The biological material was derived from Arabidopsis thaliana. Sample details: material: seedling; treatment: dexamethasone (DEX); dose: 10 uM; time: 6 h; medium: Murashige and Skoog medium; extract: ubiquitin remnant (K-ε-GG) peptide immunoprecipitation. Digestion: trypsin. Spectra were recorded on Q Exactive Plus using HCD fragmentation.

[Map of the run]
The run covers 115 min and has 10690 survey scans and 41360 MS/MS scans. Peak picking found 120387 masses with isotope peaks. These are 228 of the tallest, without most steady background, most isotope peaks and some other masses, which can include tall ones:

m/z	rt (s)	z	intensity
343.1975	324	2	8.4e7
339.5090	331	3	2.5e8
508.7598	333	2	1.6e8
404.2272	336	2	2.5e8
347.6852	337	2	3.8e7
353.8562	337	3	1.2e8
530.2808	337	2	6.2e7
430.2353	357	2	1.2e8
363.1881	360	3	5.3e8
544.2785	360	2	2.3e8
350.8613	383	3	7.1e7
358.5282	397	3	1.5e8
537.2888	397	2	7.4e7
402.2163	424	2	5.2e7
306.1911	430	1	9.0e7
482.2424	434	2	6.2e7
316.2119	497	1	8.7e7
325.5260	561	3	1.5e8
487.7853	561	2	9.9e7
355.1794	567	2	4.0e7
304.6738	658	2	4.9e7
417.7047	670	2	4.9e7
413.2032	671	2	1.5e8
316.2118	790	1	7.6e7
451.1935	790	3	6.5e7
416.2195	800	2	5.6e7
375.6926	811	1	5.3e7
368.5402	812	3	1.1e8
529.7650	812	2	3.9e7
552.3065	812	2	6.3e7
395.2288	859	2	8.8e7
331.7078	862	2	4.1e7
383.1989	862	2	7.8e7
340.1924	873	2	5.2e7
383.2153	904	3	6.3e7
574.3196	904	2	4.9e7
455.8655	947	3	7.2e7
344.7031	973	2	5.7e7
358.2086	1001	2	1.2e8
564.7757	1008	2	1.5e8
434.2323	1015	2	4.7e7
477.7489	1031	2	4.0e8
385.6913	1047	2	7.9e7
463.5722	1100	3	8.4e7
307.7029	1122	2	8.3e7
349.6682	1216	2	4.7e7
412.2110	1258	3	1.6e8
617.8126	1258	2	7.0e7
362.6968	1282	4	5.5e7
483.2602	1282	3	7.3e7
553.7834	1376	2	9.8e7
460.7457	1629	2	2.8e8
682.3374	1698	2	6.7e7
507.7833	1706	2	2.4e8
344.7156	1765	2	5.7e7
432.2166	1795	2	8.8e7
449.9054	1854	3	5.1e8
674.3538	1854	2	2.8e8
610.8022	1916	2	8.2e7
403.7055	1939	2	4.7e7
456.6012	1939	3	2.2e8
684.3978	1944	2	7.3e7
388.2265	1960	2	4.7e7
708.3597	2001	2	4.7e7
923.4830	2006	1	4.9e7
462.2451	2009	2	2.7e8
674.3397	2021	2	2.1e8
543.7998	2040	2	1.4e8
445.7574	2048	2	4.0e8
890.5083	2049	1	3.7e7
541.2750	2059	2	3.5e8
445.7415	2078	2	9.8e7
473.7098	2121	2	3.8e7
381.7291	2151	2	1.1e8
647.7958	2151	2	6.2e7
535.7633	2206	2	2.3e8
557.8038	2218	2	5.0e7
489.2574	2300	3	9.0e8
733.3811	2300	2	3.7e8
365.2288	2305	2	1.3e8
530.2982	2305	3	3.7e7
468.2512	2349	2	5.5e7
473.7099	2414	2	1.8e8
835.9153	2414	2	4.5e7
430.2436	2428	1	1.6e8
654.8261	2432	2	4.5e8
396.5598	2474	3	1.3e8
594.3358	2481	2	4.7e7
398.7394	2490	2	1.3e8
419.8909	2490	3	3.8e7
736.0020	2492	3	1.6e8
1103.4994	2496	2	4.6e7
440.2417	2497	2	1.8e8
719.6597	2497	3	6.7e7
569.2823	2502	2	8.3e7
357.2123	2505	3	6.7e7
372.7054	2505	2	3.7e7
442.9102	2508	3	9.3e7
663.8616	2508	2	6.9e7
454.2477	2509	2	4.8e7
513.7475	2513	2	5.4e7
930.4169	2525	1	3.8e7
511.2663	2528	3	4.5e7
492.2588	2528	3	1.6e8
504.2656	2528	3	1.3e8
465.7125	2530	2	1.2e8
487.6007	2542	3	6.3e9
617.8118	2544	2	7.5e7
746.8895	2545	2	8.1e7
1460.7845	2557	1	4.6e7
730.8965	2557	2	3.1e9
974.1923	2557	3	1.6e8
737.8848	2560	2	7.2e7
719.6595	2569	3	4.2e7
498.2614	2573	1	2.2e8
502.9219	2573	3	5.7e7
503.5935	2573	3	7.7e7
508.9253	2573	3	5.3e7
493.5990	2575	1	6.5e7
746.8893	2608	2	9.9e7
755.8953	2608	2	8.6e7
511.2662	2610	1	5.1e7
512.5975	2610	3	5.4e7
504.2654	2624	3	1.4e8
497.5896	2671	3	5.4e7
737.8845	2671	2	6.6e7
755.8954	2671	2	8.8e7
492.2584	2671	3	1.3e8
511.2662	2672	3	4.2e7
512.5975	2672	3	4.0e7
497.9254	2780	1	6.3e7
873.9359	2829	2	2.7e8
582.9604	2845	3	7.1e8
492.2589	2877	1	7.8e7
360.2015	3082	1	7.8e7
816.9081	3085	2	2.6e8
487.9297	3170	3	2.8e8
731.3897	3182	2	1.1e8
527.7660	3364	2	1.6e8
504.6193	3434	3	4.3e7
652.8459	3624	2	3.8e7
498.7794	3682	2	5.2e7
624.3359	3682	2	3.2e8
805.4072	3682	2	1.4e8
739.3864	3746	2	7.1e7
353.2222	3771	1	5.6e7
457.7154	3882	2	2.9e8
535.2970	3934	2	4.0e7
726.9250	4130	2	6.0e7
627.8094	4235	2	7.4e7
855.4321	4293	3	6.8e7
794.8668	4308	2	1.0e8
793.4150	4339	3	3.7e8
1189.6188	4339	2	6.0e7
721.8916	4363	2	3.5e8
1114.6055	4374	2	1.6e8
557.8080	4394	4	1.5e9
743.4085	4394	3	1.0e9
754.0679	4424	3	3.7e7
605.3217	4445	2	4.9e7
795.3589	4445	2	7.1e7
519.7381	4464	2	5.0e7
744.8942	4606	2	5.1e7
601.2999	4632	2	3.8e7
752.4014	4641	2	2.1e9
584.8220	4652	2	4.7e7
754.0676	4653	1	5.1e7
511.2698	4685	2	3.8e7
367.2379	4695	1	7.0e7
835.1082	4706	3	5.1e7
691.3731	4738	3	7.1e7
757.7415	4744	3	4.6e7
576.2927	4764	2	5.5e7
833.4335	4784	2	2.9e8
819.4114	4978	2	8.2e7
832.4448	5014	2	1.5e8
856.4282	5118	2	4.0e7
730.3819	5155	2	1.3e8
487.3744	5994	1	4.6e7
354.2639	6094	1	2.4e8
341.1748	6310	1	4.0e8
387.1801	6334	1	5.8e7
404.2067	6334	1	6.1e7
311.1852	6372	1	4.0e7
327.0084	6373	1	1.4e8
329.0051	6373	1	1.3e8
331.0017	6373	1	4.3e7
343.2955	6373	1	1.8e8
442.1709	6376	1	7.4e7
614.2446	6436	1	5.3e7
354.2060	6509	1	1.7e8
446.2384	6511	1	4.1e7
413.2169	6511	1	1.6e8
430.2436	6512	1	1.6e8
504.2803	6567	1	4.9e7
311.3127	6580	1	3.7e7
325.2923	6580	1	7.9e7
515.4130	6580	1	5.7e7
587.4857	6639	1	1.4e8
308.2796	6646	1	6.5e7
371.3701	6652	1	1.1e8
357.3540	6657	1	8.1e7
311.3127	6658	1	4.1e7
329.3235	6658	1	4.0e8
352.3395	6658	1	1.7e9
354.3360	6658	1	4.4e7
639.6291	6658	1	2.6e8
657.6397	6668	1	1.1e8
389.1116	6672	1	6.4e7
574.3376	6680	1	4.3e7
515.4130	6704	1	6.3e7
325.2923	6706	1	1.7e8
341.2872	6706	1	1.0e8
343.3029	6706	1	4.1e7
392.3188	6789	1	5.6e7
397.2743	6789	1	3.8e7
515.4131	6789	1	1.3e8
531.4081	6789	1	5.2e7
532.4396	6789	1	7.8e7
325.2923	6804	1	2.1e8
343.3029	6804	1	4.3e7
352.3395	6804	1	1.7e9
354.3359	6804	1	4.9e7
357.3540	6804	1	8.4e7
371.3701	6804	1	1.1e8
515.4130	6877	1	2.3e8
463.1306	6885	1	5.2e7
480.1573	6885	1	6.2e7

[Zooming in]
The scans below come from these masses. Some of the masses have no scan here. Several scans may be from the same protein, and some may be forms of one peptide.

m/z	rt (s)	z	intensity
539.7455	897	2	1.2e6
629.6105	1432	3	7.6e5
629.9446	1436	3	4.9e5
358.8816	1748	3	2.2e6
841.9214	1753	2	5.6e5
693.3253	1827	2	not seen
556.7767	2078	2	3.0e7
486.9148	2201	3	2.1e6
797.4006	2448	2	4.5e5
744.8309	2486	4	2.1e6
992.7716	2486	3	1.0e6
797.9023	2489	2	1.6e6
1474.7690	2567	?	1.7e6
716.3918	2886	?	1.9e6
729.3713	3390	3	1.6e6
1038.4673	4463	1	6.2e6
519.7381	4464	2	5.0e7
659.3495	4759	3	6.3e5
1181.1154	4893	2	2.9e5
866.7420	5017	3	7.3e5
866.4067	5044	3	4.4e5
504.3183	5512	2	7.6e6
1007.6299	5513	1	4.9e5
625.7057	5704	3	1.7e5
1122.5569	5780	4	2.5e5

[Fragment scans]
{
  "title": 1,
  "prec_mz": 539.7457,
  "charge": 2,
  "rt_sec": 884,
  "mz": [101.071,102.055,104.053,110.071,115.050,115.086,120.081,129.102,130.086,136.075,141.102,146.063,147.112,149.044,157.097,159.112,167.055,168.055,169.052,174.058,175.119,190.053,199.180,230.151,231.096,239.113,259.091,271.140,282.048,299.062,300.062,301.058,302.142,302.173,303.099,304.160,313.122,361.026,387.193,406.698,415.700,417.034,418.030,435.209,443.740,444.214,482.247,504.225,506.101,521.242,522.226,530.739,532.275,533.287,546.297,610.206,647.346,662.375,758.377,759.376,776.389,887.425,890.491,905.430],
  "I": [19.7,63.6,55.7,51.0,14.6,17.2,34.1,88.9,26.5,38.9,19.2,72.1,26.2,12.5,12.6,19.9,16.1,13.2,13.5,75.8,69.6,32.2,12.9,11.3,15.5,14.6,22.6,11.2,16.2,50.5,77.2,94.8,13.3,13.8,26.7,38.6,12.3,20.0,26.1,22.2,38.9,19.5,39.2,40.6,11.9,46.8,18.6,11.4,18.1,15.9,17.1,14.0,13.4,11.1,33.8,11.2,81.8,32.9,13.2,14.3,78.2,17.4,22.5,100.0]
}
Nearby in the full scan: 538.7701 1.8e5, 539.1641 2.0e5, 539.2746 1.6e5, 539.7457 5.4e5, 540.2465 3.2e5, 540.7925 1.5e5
First choice: (+42.01)-MEETK(+114.04)ER
Conf.: 99%
Close rivals: -
What each peak is: 102.055 [imm(E)], 104.053 [imm(M)], 146.063 [a1], 174.058 [b1], 175.119 [y1], 303.099 [b2], 304.160 [y2], 444.214 [y6-H2O++], 530.739 [precursor-H2O++], 546.297 [y3], 647.346 [y4], 758.377 [y5-H2O], 776.389 [y5], 887.425 [y6-H2O], 905.430 [y6]

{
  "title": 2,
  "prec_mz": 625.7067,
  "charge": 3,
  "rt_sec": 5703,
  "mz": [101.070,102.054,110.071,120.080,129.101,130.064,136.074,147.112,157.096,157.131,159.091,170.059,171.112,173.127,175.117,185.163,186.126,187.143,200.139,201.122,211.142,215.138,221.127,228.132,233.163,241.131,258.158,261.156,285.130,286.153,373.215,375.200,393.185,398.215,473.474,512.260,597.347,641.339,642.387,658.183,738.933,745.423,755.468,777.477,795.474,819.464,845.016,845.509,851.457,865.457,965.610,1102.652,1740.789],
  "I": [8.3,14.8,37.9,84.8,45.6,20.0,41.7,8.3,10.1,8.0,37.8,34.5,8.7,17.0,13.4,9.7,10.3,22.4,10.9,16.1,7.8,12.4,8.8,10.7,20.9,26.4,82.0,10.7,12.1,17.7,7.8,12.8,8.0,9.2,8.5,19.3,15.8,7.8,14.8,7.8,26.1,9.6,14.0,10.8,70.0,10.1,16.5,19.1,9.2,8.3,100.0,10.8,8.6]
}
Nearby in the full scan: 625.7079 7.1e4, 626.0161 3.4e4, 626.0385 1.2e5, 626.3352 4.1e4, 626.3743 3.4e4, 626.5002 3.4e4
First choice: WVLFNLHPLLSIGLPR
Conf.: 95%
Close rivals: -
What each peak is: 110.071 [imm(H)], 120.080 [imm(F)], 159.091 [imm(W)], 171.112 [internal-IG], 173.127 [internal-LS-CO], 175.117 [y1], 200.139 [internal-NL-CO], 201.122 [internal-LS], 211.142 [internal-PL], 228.132 [internal-NL], 233.163 [internal-LF-CO], 258.158 [a2], 261.156 [internal-LF], 286.153 [b2], 375.200 [internal-LFN], 512.260 [internal-FNLH], 642.387 [y6], 738.933 [y13++], 755.468 [y7], 795.474 [y14++], 845.016 [y15++], 965.610 [y9], 1102.652 [y10]

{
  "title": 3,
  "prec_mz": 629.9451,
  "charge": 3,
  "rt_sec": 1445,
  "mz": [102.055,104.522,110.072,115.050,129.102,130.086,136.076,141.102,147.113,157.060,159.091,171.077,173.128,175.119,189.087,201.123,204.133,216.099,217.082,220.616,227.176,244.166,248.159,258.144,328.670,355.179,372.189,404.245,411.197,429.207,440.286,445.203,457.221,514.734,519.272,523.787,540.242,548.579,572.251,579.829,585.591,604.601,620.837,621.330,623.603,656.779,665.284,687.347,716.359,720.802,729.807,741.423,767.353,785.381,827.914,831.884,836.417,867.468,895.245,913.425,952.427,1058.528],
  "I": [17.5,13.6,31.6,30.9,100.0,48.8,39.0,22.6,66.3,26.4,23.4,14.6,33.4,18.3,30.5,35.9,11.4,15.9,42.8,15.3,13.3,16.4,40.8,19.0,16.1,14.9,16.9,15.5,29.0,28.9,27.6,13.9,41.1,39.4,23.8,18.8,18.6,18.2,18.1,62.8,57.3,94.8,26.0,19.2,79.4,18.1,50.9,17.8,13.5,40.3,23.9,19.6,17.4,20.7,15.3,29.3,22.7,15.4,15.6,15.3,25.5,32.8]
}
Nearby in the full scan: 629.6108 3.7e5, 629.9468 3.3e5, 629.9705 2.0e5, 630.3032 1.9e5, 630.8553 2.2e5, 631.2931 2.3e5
First choice: EGK(+114.04)EWDDGAEHDGVTK selected as M+1
Conf.: 99%
Close rivals: -
What each peak is: 102.055 [a1], 110.072 [imm(H)], 129.102 [y1-H2O], 130.086 [y1-NH3], 147.113 [y1], 159.091 [imm(W)], 173.128 [internal-VT-CO], 201.123 [internal-VT], 248.159 [y2], 258.144 [internal-GVT], 328.670 [y6++], 372.189 [internal-K(+114.04)E], 404.245 [y4], 411.197 [b3-H2O], 429.207 [b3], 457.221 [y9++], 514.734 [y10++], 519.272 [y5], 540.242 [b4-H2O], 572.251 [y11++], 623.603 [precursor-H2O+++], 656.779 [y12-NH3++], 665.284 [y12++], 720.802 [y13-H2O++], 729.807 [y13++], 785.381 [y7], 913.425 [y9]

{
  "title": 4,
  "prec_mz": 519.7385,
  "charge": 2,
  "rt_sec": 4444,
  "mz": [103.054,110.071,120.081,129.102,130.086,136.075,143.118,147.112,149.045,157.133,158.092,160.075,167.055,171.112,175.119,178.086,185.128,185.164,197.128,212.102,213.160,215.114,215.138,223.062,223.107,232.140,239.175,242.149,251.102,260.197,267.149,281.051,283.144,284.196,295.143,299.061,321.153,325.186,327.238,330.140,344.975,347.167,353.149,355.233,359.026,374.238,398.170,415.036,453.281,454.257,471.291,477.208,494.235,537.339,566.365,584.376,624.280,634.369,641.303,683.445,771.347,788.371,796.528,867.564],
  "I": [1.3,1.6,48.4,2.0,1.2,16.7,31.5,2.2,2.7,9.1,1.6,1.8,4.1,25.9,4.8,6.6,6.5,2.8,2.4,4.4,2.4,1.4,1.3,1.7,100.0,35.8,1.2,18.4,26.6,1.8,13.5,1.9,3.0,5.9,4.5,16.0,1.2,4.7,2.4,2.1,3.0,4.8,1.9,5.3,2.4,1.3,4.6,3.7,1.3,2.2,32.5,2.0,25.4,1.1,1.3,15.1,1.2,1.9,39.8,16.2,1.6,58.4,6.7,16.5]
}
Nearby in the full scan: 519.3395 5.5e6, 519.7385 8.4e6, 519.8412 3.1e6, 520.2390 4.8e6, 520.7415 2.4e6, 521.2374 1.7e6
First choice: SYFFFDGR
Conf.: 99%
Close rivals: -
What each peak is: 120.081 [imm(F)], 136.075 [imm(Y)], 158.092 [y1-NH3], 175.119 [y1], 215.114 [y2-NH3], 223.107 [a2], 232.140 [y2], 251.102 [b2], 267.149 [internal-FF-CO], 295.143 [internal-FF], 321.153 [y5++], 330.140 [y3-NH3], 347.167 [y3], 398.170 [b3], 477.208 [y4-NH3], 494.235 [y4], 624.280 [y5-NH3], 641.303 [y5], 771.347 [y6-NH3], 788.371 [y6]

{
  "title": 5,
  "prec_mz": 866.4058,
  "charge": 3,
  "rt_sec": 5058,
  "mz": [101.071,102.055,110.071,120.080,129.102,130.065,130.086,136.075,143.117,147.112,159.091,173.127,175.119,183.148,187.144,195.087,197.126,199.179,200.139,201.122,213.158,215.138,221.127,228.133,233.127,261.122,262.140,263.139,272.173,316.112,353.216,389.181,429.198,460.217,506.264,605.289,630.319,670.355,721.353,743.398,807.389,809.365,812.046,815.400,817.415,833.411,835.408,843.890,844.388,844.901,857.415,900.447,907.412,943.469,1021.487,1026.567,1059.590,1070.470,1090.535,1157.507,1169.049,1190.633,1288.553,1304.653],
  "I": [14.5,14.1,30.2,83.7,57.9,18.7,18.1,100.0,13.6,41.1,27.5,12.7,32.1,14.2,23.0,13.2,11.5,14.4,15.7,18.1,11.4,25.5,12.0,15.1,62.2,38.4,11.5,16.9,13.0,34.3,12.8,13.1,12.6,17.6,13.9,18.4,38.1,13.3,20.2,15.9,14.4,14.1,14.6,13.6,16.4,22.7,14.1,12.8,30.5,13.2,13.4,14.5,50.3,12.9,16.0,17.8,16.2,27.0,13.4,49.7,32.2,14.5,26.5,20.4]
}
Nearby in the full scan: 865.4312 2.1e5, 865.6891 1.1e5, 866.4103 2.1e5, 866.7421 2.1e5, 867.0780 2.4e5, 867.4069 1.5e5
First choice: YPPYQAIFSK(+114.04)MSYGESQMLDK
Conf.: 99%
Close rivals: -
What each peak is: 101.071 [imm(Q)], 102.055 [imm(E)], 120.080 [imm(F)], 129.102 [y1-H2O], 130.086 [y1-NH3], 136.075 [imm(Y)], 147.112 [y1], 233.127 [a2], 261.122 [b2], 262.140 [y2], 389.181 [internal-PYQ], 460.217 [internal-PYQA], 506.264 [y4], 670.355 [internal-PPYQAI], 721.353 [y6], 809.365 [y13++], 812.046 [y20+++], 815.400 [b7-H2O], 833.411 [b7], 907.412 [y8], 1070.470 [y9], 1157.507 [y10], 1169.049 [y19++], 1288.553 [y11]

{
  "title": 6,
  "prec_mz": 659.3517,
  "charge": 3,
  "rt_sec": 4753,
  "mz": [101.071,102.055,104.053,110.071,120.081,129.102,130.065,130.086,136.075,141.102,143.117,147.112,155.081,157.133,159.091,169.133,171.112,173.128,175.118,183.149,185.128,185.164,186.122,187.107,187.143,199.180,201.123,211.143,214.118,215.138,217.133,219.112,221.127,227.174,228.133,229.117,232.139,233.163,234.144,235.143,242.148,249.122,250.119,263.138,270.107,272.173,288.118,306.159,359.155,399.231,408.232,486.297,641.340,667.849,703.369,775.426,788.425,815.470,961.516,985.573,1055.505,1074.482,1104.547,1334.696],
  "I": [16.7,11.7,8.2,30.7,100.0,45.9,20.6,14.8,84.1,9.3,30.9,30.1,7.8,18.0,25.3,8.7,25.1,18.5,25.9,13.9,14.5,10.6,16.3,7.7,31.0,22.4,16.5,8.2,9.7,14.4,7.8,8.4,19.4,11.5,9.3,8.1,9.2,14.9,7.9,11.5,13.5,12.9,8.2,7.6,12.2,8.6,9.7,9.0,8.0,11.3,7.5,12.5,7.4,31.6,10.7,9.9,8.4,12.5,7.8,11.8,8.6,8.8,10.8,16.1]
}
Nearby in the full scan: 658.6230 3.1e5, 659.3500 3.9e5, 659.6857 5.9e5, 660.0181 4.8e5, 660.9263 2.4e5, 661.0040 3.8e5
First choice: GLIDTAAPFESVK(+114.04)EAVSK
Conf.: 90%
Close rivals: -
What each peak is: 102.055 [imm(E)], 120.081 [imm(F)], 129.102 [y1-H2O], 130.086 [y1-NH3], 143.117 [a2], 147.112 [y1], 171.112 [b2], 234.144 [y2], 270.107 [internal-DTA-H2O], 288.118 [internal-DTA], 359.155 [internal-DTAA], 667.849 [y11++], 703.369 [y12++], 775.426 [y6], 961.516 [y8], 1334.696 [y11]

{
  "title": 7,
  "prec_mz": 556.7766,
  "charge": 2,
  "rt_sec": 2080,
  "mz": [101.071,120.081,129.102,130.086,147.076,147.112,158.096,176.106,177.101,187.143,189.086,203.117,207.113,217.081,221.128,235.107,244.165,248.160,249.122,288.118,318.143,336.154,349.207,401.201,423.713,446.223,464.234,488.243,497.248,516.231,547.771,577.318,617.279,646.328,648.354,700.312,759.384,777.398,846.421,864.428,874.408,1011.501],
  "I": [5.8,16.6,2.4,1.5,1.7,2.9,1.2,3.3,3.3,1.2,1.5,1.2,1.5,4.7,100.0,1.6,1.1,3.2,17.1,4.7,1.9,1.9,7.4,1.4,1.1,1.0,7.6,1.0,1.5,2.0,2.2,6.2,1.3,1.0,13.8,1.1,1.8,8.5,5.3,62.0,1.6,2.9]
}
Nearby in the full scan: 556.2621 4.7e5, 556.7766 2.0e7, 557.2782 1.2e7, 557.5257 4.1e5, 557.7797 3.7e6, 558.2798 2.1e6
First choice: TFSEALDTTK
Conf.: 99%
Close rivals: -
What each peak is: 120.081 [imm(F)], 129.102 [y1-H2O], 130.086 [y1-NH3], 147.112 [y1], 189.086 [internal-SE-CO], 207.113 [internal-FS-CO], 217.081 [internal-SE], 221.128 [a2], 235.107 [internal-FS], 248.160 [y2], 249.122 [b2], 288.118 [internal-SEA], 318.143 [b3-H2O], 336.154 [b3], 349.207 [y3], 401.201 [internal-SEAL], 423.713 [y8-H2O++], 446.223 [y4-H2O], 464.234 [y4], 497.248 [y9-H2O++], 547.771 [precursor-H2O++], 577.318 [y5], 648.354 [y6], 759.384 [y7-H2O], 777.398 [y7], 846.421 [y8-H2O], 864.428 [y8], 1011.501 [y9]

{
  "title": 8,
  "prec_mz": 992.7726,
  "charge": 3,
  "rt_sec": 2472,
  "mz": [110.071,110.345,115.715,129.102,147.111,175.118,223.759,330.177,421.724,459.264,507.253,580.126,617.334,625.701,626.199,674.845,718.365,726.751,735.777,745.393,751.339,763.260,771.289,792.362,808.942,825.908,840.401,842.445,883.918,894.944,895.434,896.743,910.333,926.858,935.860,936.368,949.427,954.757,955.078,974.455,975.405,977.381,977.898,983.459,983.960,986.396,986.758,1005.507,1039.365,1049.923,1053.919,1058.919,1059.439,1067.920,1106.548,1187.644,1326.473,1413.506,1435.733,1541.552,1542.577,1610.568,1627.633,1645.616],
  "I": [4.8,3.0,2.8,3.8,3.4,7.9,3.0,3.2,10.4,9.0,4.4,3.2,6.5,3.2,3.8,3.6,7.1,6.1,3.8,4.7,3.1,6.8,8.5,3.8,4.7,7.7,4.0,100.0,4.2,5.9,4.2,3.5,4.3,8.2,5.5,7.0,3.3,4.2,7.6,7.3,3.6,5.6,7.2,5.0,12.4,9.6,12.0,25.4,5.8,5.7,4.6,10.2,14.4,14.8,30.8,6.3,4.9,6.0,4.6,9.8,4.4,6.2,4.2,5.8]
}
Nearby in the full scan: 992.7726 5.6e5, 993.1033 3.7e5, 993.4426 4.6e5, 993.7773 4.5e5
First choice: (+42.01)-SDDEHHFEASESGASK(+114.04)TYPQSAGNIR
Conf.: 99%
Close rivals: -
What each peak is: 110.071 [imm(H)], 175.118 [y1], 330.177 [internal-SK(+114.04)], 421.724 [y8++], 459.264 [y4], 507.253 [internal-K(+114.04)TY], 617.334 [y6], 626.199 [b5], 674.845 [y11++], 718.365 [y12++], 726.751 [b13-H2O++], 735.777 [b13++], 745.393 [y7], 763.260 [b6], 771.289 [b14++], 825.908 [y15++], 842.445 [y8], 910.333 [b7], 926.858 [b16-H2O++], 935.860 [b16++], 936.368 [b16++ iso1], 977.381 [b17-H2O++], 977.898 [b17-NH3++], 986.396 [b17++], 986.758 [precursor-H2O+++], 1005.507 [y9], 1039.365 [b8], 1058.919 [b18-H2O++], 1067.920 [b18++], 1106.548 [y10], 1326.473 [b11], 1413.506 [b12], 1435.733 [y12], 1541.552 [b14], 1610.568 [b15-H2O]

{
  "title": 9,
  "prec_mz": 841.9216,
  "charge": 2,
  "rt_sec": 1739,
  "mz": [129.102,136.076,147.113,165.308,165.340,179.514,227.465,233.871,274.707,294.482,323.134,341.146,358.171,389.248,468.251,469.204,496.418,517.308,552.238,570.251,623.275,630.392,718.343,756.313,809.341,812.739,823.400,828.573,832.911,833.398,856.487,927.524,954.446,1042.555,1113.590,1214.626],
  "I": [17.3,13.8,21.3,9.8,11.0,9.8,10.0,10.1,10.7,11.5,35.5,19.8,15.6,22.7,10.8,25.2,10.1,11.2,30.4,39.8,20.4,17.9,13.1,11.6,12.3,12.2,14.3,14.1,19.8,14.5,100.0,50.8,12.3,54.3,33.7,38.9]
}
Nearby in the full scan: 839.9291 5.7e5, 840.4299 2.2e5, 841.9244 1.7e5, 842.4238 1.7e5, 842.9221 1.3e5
First choice: (-17.03)-QTQQTADAPEIQK(+114.04)K
Conf.: 99%
Close rivals: -
What each peak is: 129.102 [y1-H2O], 147.113 [y1], 323.134 [b3-H2O], 341.146 [b3], 358.171 [internal-TQQ], 389.248 [y2], 469.204 [b4], 517.308 [y3], 552.238 [b5-H2O], 570.251 [b5], 623.275 [b6-H2O], 630.392 [y4], 756.313 [b7], 809.341 [b8-H2O], 832.911 [precursor-H2O++], 833.398 [precursor-NH3++], 856.487 [y6], 927.524 [y7], 1042.555 [y8], 1113.590 [y9], 1214.626 [y10]

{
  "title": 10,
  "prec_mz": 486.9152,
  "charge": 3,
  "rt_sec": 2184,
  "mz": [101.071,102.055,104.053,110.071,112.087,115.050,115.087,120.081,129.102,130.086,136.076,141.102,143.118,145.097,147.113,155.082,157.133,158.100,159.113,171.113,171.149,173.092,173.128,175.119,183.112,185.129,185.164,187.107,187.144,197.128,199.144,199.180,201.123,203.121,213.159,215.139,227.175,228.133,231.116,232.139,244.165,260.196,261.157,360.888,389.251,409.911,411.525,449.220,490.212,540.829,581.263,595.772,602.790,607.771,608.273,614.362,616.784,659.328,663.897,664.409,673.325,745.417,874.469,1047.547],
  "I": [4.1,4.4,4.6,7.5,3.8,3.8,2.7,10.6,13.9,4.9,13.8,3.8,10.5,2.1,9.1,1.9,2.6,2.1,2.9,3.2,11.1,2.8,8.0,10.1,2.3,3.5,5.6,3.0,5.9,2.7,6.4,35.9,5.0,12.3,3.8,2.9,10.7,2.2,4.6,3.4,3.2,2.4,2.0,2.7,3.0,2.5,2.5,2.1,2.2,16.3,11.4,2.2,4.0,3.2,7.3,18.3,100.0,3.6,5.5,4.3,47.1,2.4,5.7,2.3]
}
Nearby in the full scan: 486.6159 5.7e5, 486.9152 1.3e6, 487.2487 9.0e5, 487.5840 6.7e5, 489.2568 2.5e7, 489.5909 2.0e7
First choice: unassigned

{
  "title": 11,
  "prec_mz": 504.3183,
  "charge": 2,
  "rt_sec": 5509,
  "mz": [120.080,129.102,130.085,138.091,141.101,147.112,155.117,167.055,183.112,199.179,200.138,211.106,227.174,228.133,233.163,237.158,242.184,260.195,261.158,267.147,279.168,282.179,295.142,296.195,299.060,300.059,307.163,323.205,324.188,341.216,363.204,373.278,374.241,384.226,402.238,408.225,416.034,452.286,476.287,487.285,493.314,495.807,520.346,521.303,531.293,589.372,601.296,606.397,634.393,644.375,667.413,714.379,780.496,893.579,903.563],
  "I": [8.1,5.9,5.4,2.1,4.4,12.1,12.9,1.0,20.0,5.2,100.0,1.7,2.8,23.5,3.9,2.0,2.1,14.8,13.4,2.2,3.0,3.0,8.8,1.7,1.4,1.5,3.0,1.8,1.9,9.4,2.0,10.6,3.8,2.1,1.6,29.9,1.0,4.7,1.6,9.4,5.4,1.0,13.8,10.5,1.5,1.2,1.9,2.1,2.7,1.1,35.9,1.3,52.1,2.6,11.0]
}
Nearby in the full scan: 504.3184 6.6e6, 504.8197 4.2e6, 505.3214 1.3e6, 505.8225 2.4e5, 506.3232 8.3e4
First choice: NLLFFLLK
Conf.: 99%
Close rivals: -
What each peak is: 120.080 [imm(F)], 129.102 [y1-H2O], 130.085 [y1-NH3], 147.112 [y1], 199.179 [internal-LL-CO], 200.138 [a2], 211.106 [b2-NH3], 227.174 [internal-LL], 228.133 [b2], 233.163 [internal-LF-CO], 242.184 [y2-H2O], 260.195 [y2], 261.158 [internal-LF], 267.147 [internal-FF-CO], 295.142 [internal-FF], 323.205 [b3-H2O], 324.188 [b3-NH3], 341.216 [b3], 373.278 [y3], 374.241 [internal-LLF], 408.225 [internal-LFF], 520.346 [y4], 667.413 [y5], 780.496 [y6], 893.579 [y7]

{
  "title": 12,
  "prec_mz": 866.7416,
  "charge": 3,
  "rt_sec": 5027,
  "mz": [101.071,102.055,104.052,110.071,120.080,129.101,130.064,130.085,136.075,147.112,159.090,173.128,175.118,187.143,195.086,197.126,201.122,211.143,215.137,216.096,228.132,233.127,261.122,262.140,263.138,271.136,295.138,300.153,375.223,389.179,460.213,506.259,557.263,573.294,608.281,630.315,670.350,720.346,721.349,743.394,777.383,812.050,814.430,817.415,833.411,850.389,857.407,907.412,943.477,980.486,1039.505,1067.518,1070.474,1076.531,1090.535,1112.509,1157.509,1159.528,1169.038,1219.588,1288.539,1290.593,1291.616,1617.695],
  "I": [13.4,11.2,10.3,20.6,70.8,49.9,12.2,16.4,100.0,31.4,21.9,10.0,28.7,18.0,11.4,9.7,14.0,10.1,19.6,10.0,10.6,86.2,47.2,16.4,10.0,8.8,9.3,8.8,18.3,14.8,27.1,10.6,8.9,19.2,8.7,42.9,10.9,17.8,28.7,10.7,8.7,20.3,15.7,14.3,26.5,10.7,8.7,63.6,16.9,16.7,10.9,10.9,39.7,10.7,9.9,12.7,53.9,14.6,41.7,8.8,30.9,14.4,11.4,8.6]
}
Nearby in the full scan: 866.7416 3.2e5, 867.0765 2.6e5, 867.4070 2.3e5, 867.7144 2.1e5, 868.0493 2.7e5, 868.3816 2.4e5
First choice: YPPYQAIFSK(+114.04)MSYGESQMLDK selected as M+1
Conf.: 99%
Close rivals: -
What each peak is: 101.071 [imm(Q)], 102.055 [imm(E)], 104.052 [imm(M)], 120.080 [imm(F)], 129.101 [y1-H2O], 130.085 [y1-NH3], 136.075 [imm(Y)], 147.112 [y1], 216.096 [internal-SQ], 233.127 [a2], 261.122 [b2], 262.140 [y2], 375.223 [y3], 389.179 [internal-PYQ], 460.213 [internal-PYQA], 506.259 [y4], 557.263 [internal-PPYQA], 608.281 [internal-FSK(+114.04)M], 670.350 [internal-PPYQAI], 721.349 [y6], 812.050 [y20+++], 833.411 [b7], 850.389 [y7], 907.412 [y8], 980.486 [b8], 1067.518 [b9], 1070.474 [y9], 1157.509 [y10], 1159.528 [b19-H2O++], 1169.038 [y19++], 1288.539 [y11], 1291.616 [b10-H2O], 1617.695 [y13]

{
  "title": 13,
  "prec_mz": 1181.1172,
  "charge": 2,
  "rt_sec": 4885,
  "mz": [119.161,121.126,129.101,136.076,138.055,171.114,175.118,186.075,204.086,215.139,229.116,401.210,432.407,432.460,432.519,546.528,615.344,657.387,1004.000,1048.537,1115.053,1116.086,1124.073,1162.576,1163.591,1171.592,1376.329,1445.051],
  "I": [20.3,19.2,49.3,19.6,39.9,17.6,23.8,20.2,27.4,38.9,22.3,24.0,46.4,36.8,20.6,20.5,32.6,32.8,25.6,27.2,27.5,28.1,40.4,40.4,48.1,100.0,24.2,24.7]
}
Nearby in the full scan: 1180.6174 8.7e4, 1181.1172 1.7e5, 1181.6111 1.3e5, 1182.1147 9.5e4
First choice: no confident match

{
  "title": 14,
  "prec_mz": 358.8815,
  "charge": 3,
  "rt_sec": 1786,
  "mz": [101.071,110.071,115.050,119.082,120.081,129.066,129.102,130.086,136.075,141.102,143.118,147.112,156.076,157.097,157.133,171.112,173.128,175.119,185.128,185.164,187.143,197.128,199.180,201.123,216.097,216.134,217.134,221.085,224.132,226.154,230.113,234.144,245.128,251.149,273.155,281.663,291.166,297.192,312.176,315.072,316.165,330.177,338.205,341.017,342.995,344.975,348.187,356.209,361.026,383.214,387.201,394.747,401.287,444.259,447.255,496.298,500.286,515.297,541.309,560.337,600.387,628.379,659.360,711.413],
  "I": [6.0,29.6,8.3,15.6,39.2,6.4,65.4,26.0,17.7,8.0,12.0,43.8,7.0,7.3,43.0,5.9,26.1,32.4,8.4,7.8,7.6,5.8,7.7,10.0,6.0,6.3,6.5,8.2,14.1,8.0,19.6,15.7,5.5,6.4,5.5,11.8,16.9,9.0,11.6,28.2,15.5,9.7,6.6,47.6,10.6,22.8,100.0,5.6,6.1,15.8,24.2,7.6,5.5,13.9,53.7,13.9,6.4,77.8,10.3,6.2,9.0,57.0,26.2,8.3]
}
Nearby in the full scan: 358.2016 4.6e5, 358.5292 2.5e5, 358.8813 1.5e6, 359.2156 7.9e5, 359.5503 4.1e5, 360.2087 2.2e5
First choice: KPFAAIVGGSK
Conf.: 99%
Close rivals: -
What each peak is: 115.050 [internal-GG], 120.081 [imm(F)], 129.102 [y1-H2O], 130.086 [y1-NH3], 147.112 [y1], 157.097 [internal-VG], 157.133 [internal-AI-CO], 185.128 [internal-AI], 216.134 [y2-H2O], 217.134 [internal-PF-CO], 224.132 [y5++], 226.154 [b2], 234.144 [y2], 245.128 [internal-PF], 273.155 [y3-H2O], 291.166 [y3], 316.165 [internal-PFA], 330.177 [y4-H2O], 348.187 [y4], 387.201 [internal-PFAA], 444.259 [b4], 447.255 [y5], 500.286 [internal-PFAAI], 515.297 [b5], 560.337 [y6], 600.387 [a6], 628.379 [b6]

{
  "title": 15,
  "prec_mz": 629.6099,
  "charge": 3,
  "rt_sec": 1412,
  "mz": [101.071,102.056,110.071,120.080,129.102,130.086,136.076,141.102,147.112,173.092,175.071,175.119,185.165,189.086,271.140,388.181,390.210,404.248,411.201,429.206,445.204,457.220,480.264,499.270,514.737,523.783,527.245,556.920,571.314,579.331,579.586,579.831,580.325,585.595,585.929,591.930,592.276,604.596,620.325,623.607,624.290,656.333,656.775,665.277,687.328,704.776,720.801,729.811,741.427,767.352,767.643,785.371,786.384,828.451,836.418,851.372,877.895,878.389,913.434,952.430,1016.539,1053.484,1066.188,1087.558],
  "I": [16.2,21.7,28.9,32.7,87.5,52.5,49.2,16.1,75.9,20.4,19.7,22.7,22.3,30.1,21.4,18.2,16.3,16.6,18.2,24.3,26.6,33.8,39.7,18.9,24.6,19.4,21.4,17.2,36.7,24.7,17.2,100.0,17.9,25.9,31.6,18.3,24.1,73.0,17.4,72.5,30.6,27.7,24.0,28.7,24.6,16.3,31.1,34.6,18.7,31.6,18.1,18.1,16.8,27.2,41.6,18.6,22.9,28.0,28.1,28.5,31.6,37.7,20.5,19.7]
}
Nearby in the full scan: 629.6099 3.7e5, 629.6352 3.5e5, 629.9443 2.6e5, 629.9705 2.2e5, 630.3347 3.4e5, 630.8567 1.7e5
First choice: EGK(+114.04)EWDDGAEHDGVTK
Conf.: 99%
Close rivals: -
What each peak is: 102.056 [a1], 110.071 [imm(H)], 129.102 [y1-H2O], 130.086 [y1-NH3], 147.112 [y1], 404.248 [y4], 411.201 [b3-H2O], 429.206 [b3], 457.220 [y9++], 514.737 [y10++], 623.607 [precursor-H2O+++], 656.333 [y6], 656.775 [y12-NH3++], 720.801 [y13-H2O++], 729.811 [y13++], 785.371 [y7], 913.434 [y9]

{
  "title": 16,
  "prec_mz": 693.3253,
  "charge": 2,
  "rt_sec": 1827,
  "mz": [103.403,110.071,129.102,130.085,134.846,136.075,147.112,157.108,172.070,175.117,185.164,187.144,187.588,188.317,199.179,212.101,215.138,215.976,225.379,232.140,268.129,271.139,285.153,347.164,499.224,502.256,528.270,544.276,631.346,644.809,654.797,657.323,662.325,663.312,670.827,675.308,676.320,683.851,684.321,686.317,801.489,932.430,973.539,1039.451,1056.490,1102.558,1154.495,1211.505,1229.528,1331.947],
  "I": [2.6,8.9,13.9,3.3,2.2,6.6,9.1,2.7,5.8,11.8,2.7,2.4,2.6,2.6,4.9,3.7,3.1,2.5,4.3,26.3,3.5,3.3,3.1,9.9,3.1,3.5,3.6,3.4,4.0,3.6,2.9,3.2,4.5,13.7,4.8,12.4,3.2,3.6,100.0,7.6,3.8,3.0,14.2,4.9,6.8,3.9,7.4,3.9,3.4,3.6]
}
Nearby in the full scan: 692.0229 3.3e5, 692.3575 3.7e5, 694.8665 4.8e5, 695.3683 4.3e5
First choice: unknown

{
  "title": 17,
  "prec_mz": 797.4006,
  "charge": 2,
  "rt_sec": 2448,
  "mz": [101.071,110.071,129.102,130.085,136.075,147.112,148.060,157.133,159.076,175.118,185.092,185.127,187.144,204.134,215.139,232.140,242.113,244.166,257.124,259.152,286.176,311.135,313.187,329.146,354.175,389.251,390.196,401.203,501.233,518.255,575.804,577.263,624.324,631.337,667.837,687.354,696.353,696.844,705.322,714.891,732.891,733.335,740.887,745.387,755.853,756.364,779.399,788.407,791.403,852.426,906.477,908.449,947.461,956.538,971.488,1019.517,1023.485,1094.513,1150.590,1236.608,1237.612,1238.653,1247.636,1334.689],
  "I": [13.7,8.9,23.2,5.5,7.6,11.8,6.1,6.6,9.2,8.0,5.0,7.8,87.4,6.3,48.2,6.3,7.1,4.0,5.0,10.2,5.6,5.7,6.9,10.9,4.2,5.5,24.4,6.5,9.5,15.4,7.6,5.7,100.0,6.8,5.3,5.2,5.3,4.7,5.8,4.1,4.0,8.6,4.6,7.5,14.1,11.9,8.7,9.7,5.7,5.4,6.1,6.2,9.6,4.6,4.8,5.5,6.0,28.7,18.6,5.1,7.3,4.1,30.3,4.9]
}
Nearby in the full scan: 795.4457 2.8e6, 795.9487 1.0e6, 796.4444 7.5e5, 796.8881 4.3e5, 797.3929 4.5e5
First choice: GTTSPPFGMVTEK(+114.04)K
Conf.: 99%
Close rivals: -
What each peak is: 129.102 [y1-H2O], 130.085 [y1-NH3], 147.112 [y1], 159.076 [b2], 242.113 [b3-H2O], 329.146 [b4-H2O], 389.251 [y2], 575.804 [y9++], 624.324 [y10++], 667.837 [y11++], 788.407 [precursor-H2O++], 906.477 [y7], 1150.590 [y9], 1247.636 [y10], 1334.689 [y11]

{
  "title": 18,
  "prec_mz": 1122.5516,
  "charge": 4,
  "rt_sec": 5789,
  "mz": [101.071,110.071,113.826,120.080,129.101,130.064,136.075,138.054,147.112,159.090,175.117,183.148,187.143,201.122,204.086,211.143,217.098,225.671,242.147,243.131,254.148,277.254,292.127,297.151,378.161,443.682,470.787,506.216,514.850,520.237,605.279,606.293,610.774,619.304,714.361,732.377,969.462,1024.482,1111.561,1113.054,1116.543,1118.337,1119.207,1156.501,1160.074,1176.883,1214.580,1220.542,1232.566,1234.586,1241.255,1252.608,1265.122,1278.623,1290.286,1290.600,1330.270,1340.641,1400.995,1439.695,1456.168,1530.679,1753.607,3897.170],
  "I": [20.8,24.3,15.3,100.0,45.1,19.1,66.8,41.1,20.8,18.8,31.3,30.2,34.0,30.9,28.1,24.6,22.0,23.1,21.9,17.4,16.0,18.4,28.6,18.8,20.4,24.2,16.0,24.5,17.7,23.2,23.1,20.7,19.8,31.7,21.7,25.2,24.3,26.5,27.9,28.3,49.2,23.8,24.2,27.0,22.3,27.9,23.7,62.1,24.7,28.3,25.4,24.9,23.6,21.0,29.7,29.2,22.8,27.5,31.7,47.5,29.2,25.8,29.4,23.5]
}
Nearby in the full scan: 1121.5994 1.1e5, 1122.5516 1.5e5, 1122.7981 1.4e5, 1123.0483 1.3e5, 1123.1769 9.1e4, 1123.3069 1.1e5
First choice: VDYQLIDITEDGFVSLLTDSGGTKDDLK(+114.04)LPTDDGLTAQM(+15.99)R selected as M+1
Conf.: 35%
Close rivals: VDYQLIDITEDGFVSLLTDSGGTK(+114.04)DDLKLPTDDGLTAQM(+15.99)R selected as M+1 [20%]
Same sequence; the site is what is uncertain.
What each peak is, taking the likeliest candidate: 101.071 [imm(Q)], 120.080 [imm(F)], 136.075 [imm(Y)], 175.117 [y1], 217.098 [y3-NH3++], 378.161 [b3], 506.216 [b4], 520.237 [internal-DYQL], 610.774 [y11++], 619.304 [b5], 714.361 [b6-H2O], 732.377 [b6], 1220.542 [y11], 1232.566 [y22++], 1439.695 [y26++], 1456.168 [b27++]

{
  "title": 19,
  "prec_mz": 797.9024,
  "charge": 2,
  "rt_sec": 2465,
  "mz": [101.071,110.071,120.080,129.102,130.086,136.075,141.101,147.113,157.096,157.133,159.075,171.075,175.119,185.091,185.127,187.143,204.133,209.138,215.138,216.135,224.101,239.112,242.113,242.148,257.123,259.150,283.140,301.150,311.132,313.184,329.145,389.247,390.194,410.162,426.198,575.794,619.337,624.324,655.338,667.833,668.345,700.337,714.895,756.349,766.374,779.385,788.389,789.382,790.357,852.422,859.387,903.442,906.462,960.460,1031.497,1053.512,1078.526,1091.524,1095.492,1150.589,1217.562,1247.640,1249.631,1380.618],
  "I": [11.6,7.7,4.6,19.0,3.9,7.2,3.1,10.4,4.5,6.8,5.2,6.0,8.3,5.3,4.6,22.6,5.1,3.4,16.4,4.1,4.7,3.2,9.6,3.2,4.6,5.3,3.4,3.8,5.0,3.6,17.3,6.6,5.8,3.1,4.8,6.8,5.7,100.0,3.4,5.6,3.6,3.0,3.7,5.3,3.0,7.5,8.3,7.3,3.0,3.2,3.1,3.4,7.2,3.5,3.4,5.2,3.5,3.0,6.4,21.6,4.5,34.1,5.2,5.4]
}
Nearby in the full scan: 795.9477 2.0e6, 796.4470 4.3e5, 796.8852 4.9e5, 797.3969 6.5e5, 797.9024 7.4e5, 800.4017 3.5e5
First choice: GTTSPPFGMVTEK(+114.04)K selected as M+1
Conf.: 99%
Close rivals: -
What each peak is: 120.080 [imm(F)], 129.102 [y1-H2O], 130.086 [y1-NH3], 147.113 [y1], 157.096 [internal-SP-CO], 159.075 [b2], 185.091 [internal-SP], 242.113 [b3-H2O], 329.145 [b4-H2O], 389.247 [y2], 426.198 [b5-H2O], 575.794 [y9++], 619.337 [y4], 624.324 [y10++], 667.833 [y11++], 788.389 [precursor-H2O++], 906.462 [y7], 1053.512 [y8], 1150.589 [y9], 1247.640 [y10]

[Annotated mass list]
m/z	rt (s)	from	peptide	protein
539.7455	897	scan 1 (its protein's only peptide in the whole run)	(+42.01)-MEETK(+114.04)ER	Adenine nucleotide alpha hydrolases-like superfamily protein (Q93W91) (rests on one peptide)
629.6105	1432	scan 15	EGK(+114.04)EWDDGAEHDGVTK	MBP1
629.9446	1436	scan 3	EGK(+114.04)EWDDGAEHDGVTK selected as M+1	MBP1
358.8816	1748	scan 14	KPFAAIVGGSK	PGK3
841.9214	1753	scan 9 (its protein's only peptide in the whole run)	(-17.03)-QTQQTADAPEIQK(+114.04)K	PDS5A (rests on one peptide)
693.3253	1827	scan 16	unlabelled	-
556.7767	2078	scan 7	TFSEALDTTK	PGK3
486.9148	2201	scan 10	unlabelled	-
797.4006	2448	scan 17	GTTSPPFGMVTEK(+114.04)K	MBP1
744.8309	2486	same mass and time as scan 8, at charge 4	(+42.01)-SDDEHHFEASESGASK(+114.04)TYPQSAGNIR	ELF5A-2
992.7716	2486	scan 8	(+42.01)-SDDEHHFEASESGASK(+114.04)TYPQSAGNIR	ELF5A-2
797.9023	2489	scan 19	GTTSPPFGMVTEK(+114.04)K selected as M+1	MBP1
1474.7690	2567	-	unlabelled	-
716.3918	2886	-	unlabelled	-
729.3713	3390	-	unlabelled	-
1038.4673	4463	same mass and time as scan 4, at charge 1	SYFFFDGR	ESM1
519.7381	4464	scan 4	SYFFFDGR	ESM1
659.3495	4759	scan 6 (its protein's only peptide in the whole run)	GLIDTAAPFESVK(+114.04)EAVSK	WEB1 (rests on one peptide)
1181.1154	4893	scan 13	unlabelled	-
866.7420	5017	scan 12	YPPYQAIFSK(+114.04)MSYGESQMLDK selected as M+1	VHA-d1 (or a close relative)
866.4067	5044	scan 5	YPPYQAIFSK(+114.04)MSYGESQMLDK	VHA-d1 (or a close relative)
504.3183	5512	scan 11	NLLFFLLK	CYP74A
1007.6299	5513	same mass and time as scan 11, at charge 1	NLLFFLLK	CYP74A
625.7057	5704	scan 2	WVLFNLHPLLSIGLPR	CYP74A
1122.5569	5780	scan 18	VDYQLIDITEDGFVSLLTDSGGTKDDLK(+114.04)LPTDDGLTAQM(+15.99)R selected as M+1 (only a guess)	ELF5A-2, if the peptide is right

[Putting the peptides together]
- Scans 2 and 11: 2 peptides of Allene oxide synthase, chloroplastic (CYP74A, Q96242). These scans cover residues 169-176 and 246-261 of its 518 residues.
- Scans 3, 15, 17 and 19: 2 peptides of Myrosinase-binding protein 1 (MBP1, O65187). These scans cover residues 16-31 and 256-269 of its 462 residues.
- Scans 7 and 14: 2 peptides of Phosphoglycerate kinase 3, cytosolic (PGK3, Q9SAJ4). These scans cover residues 192-202 and 307-316 of its 401 residues.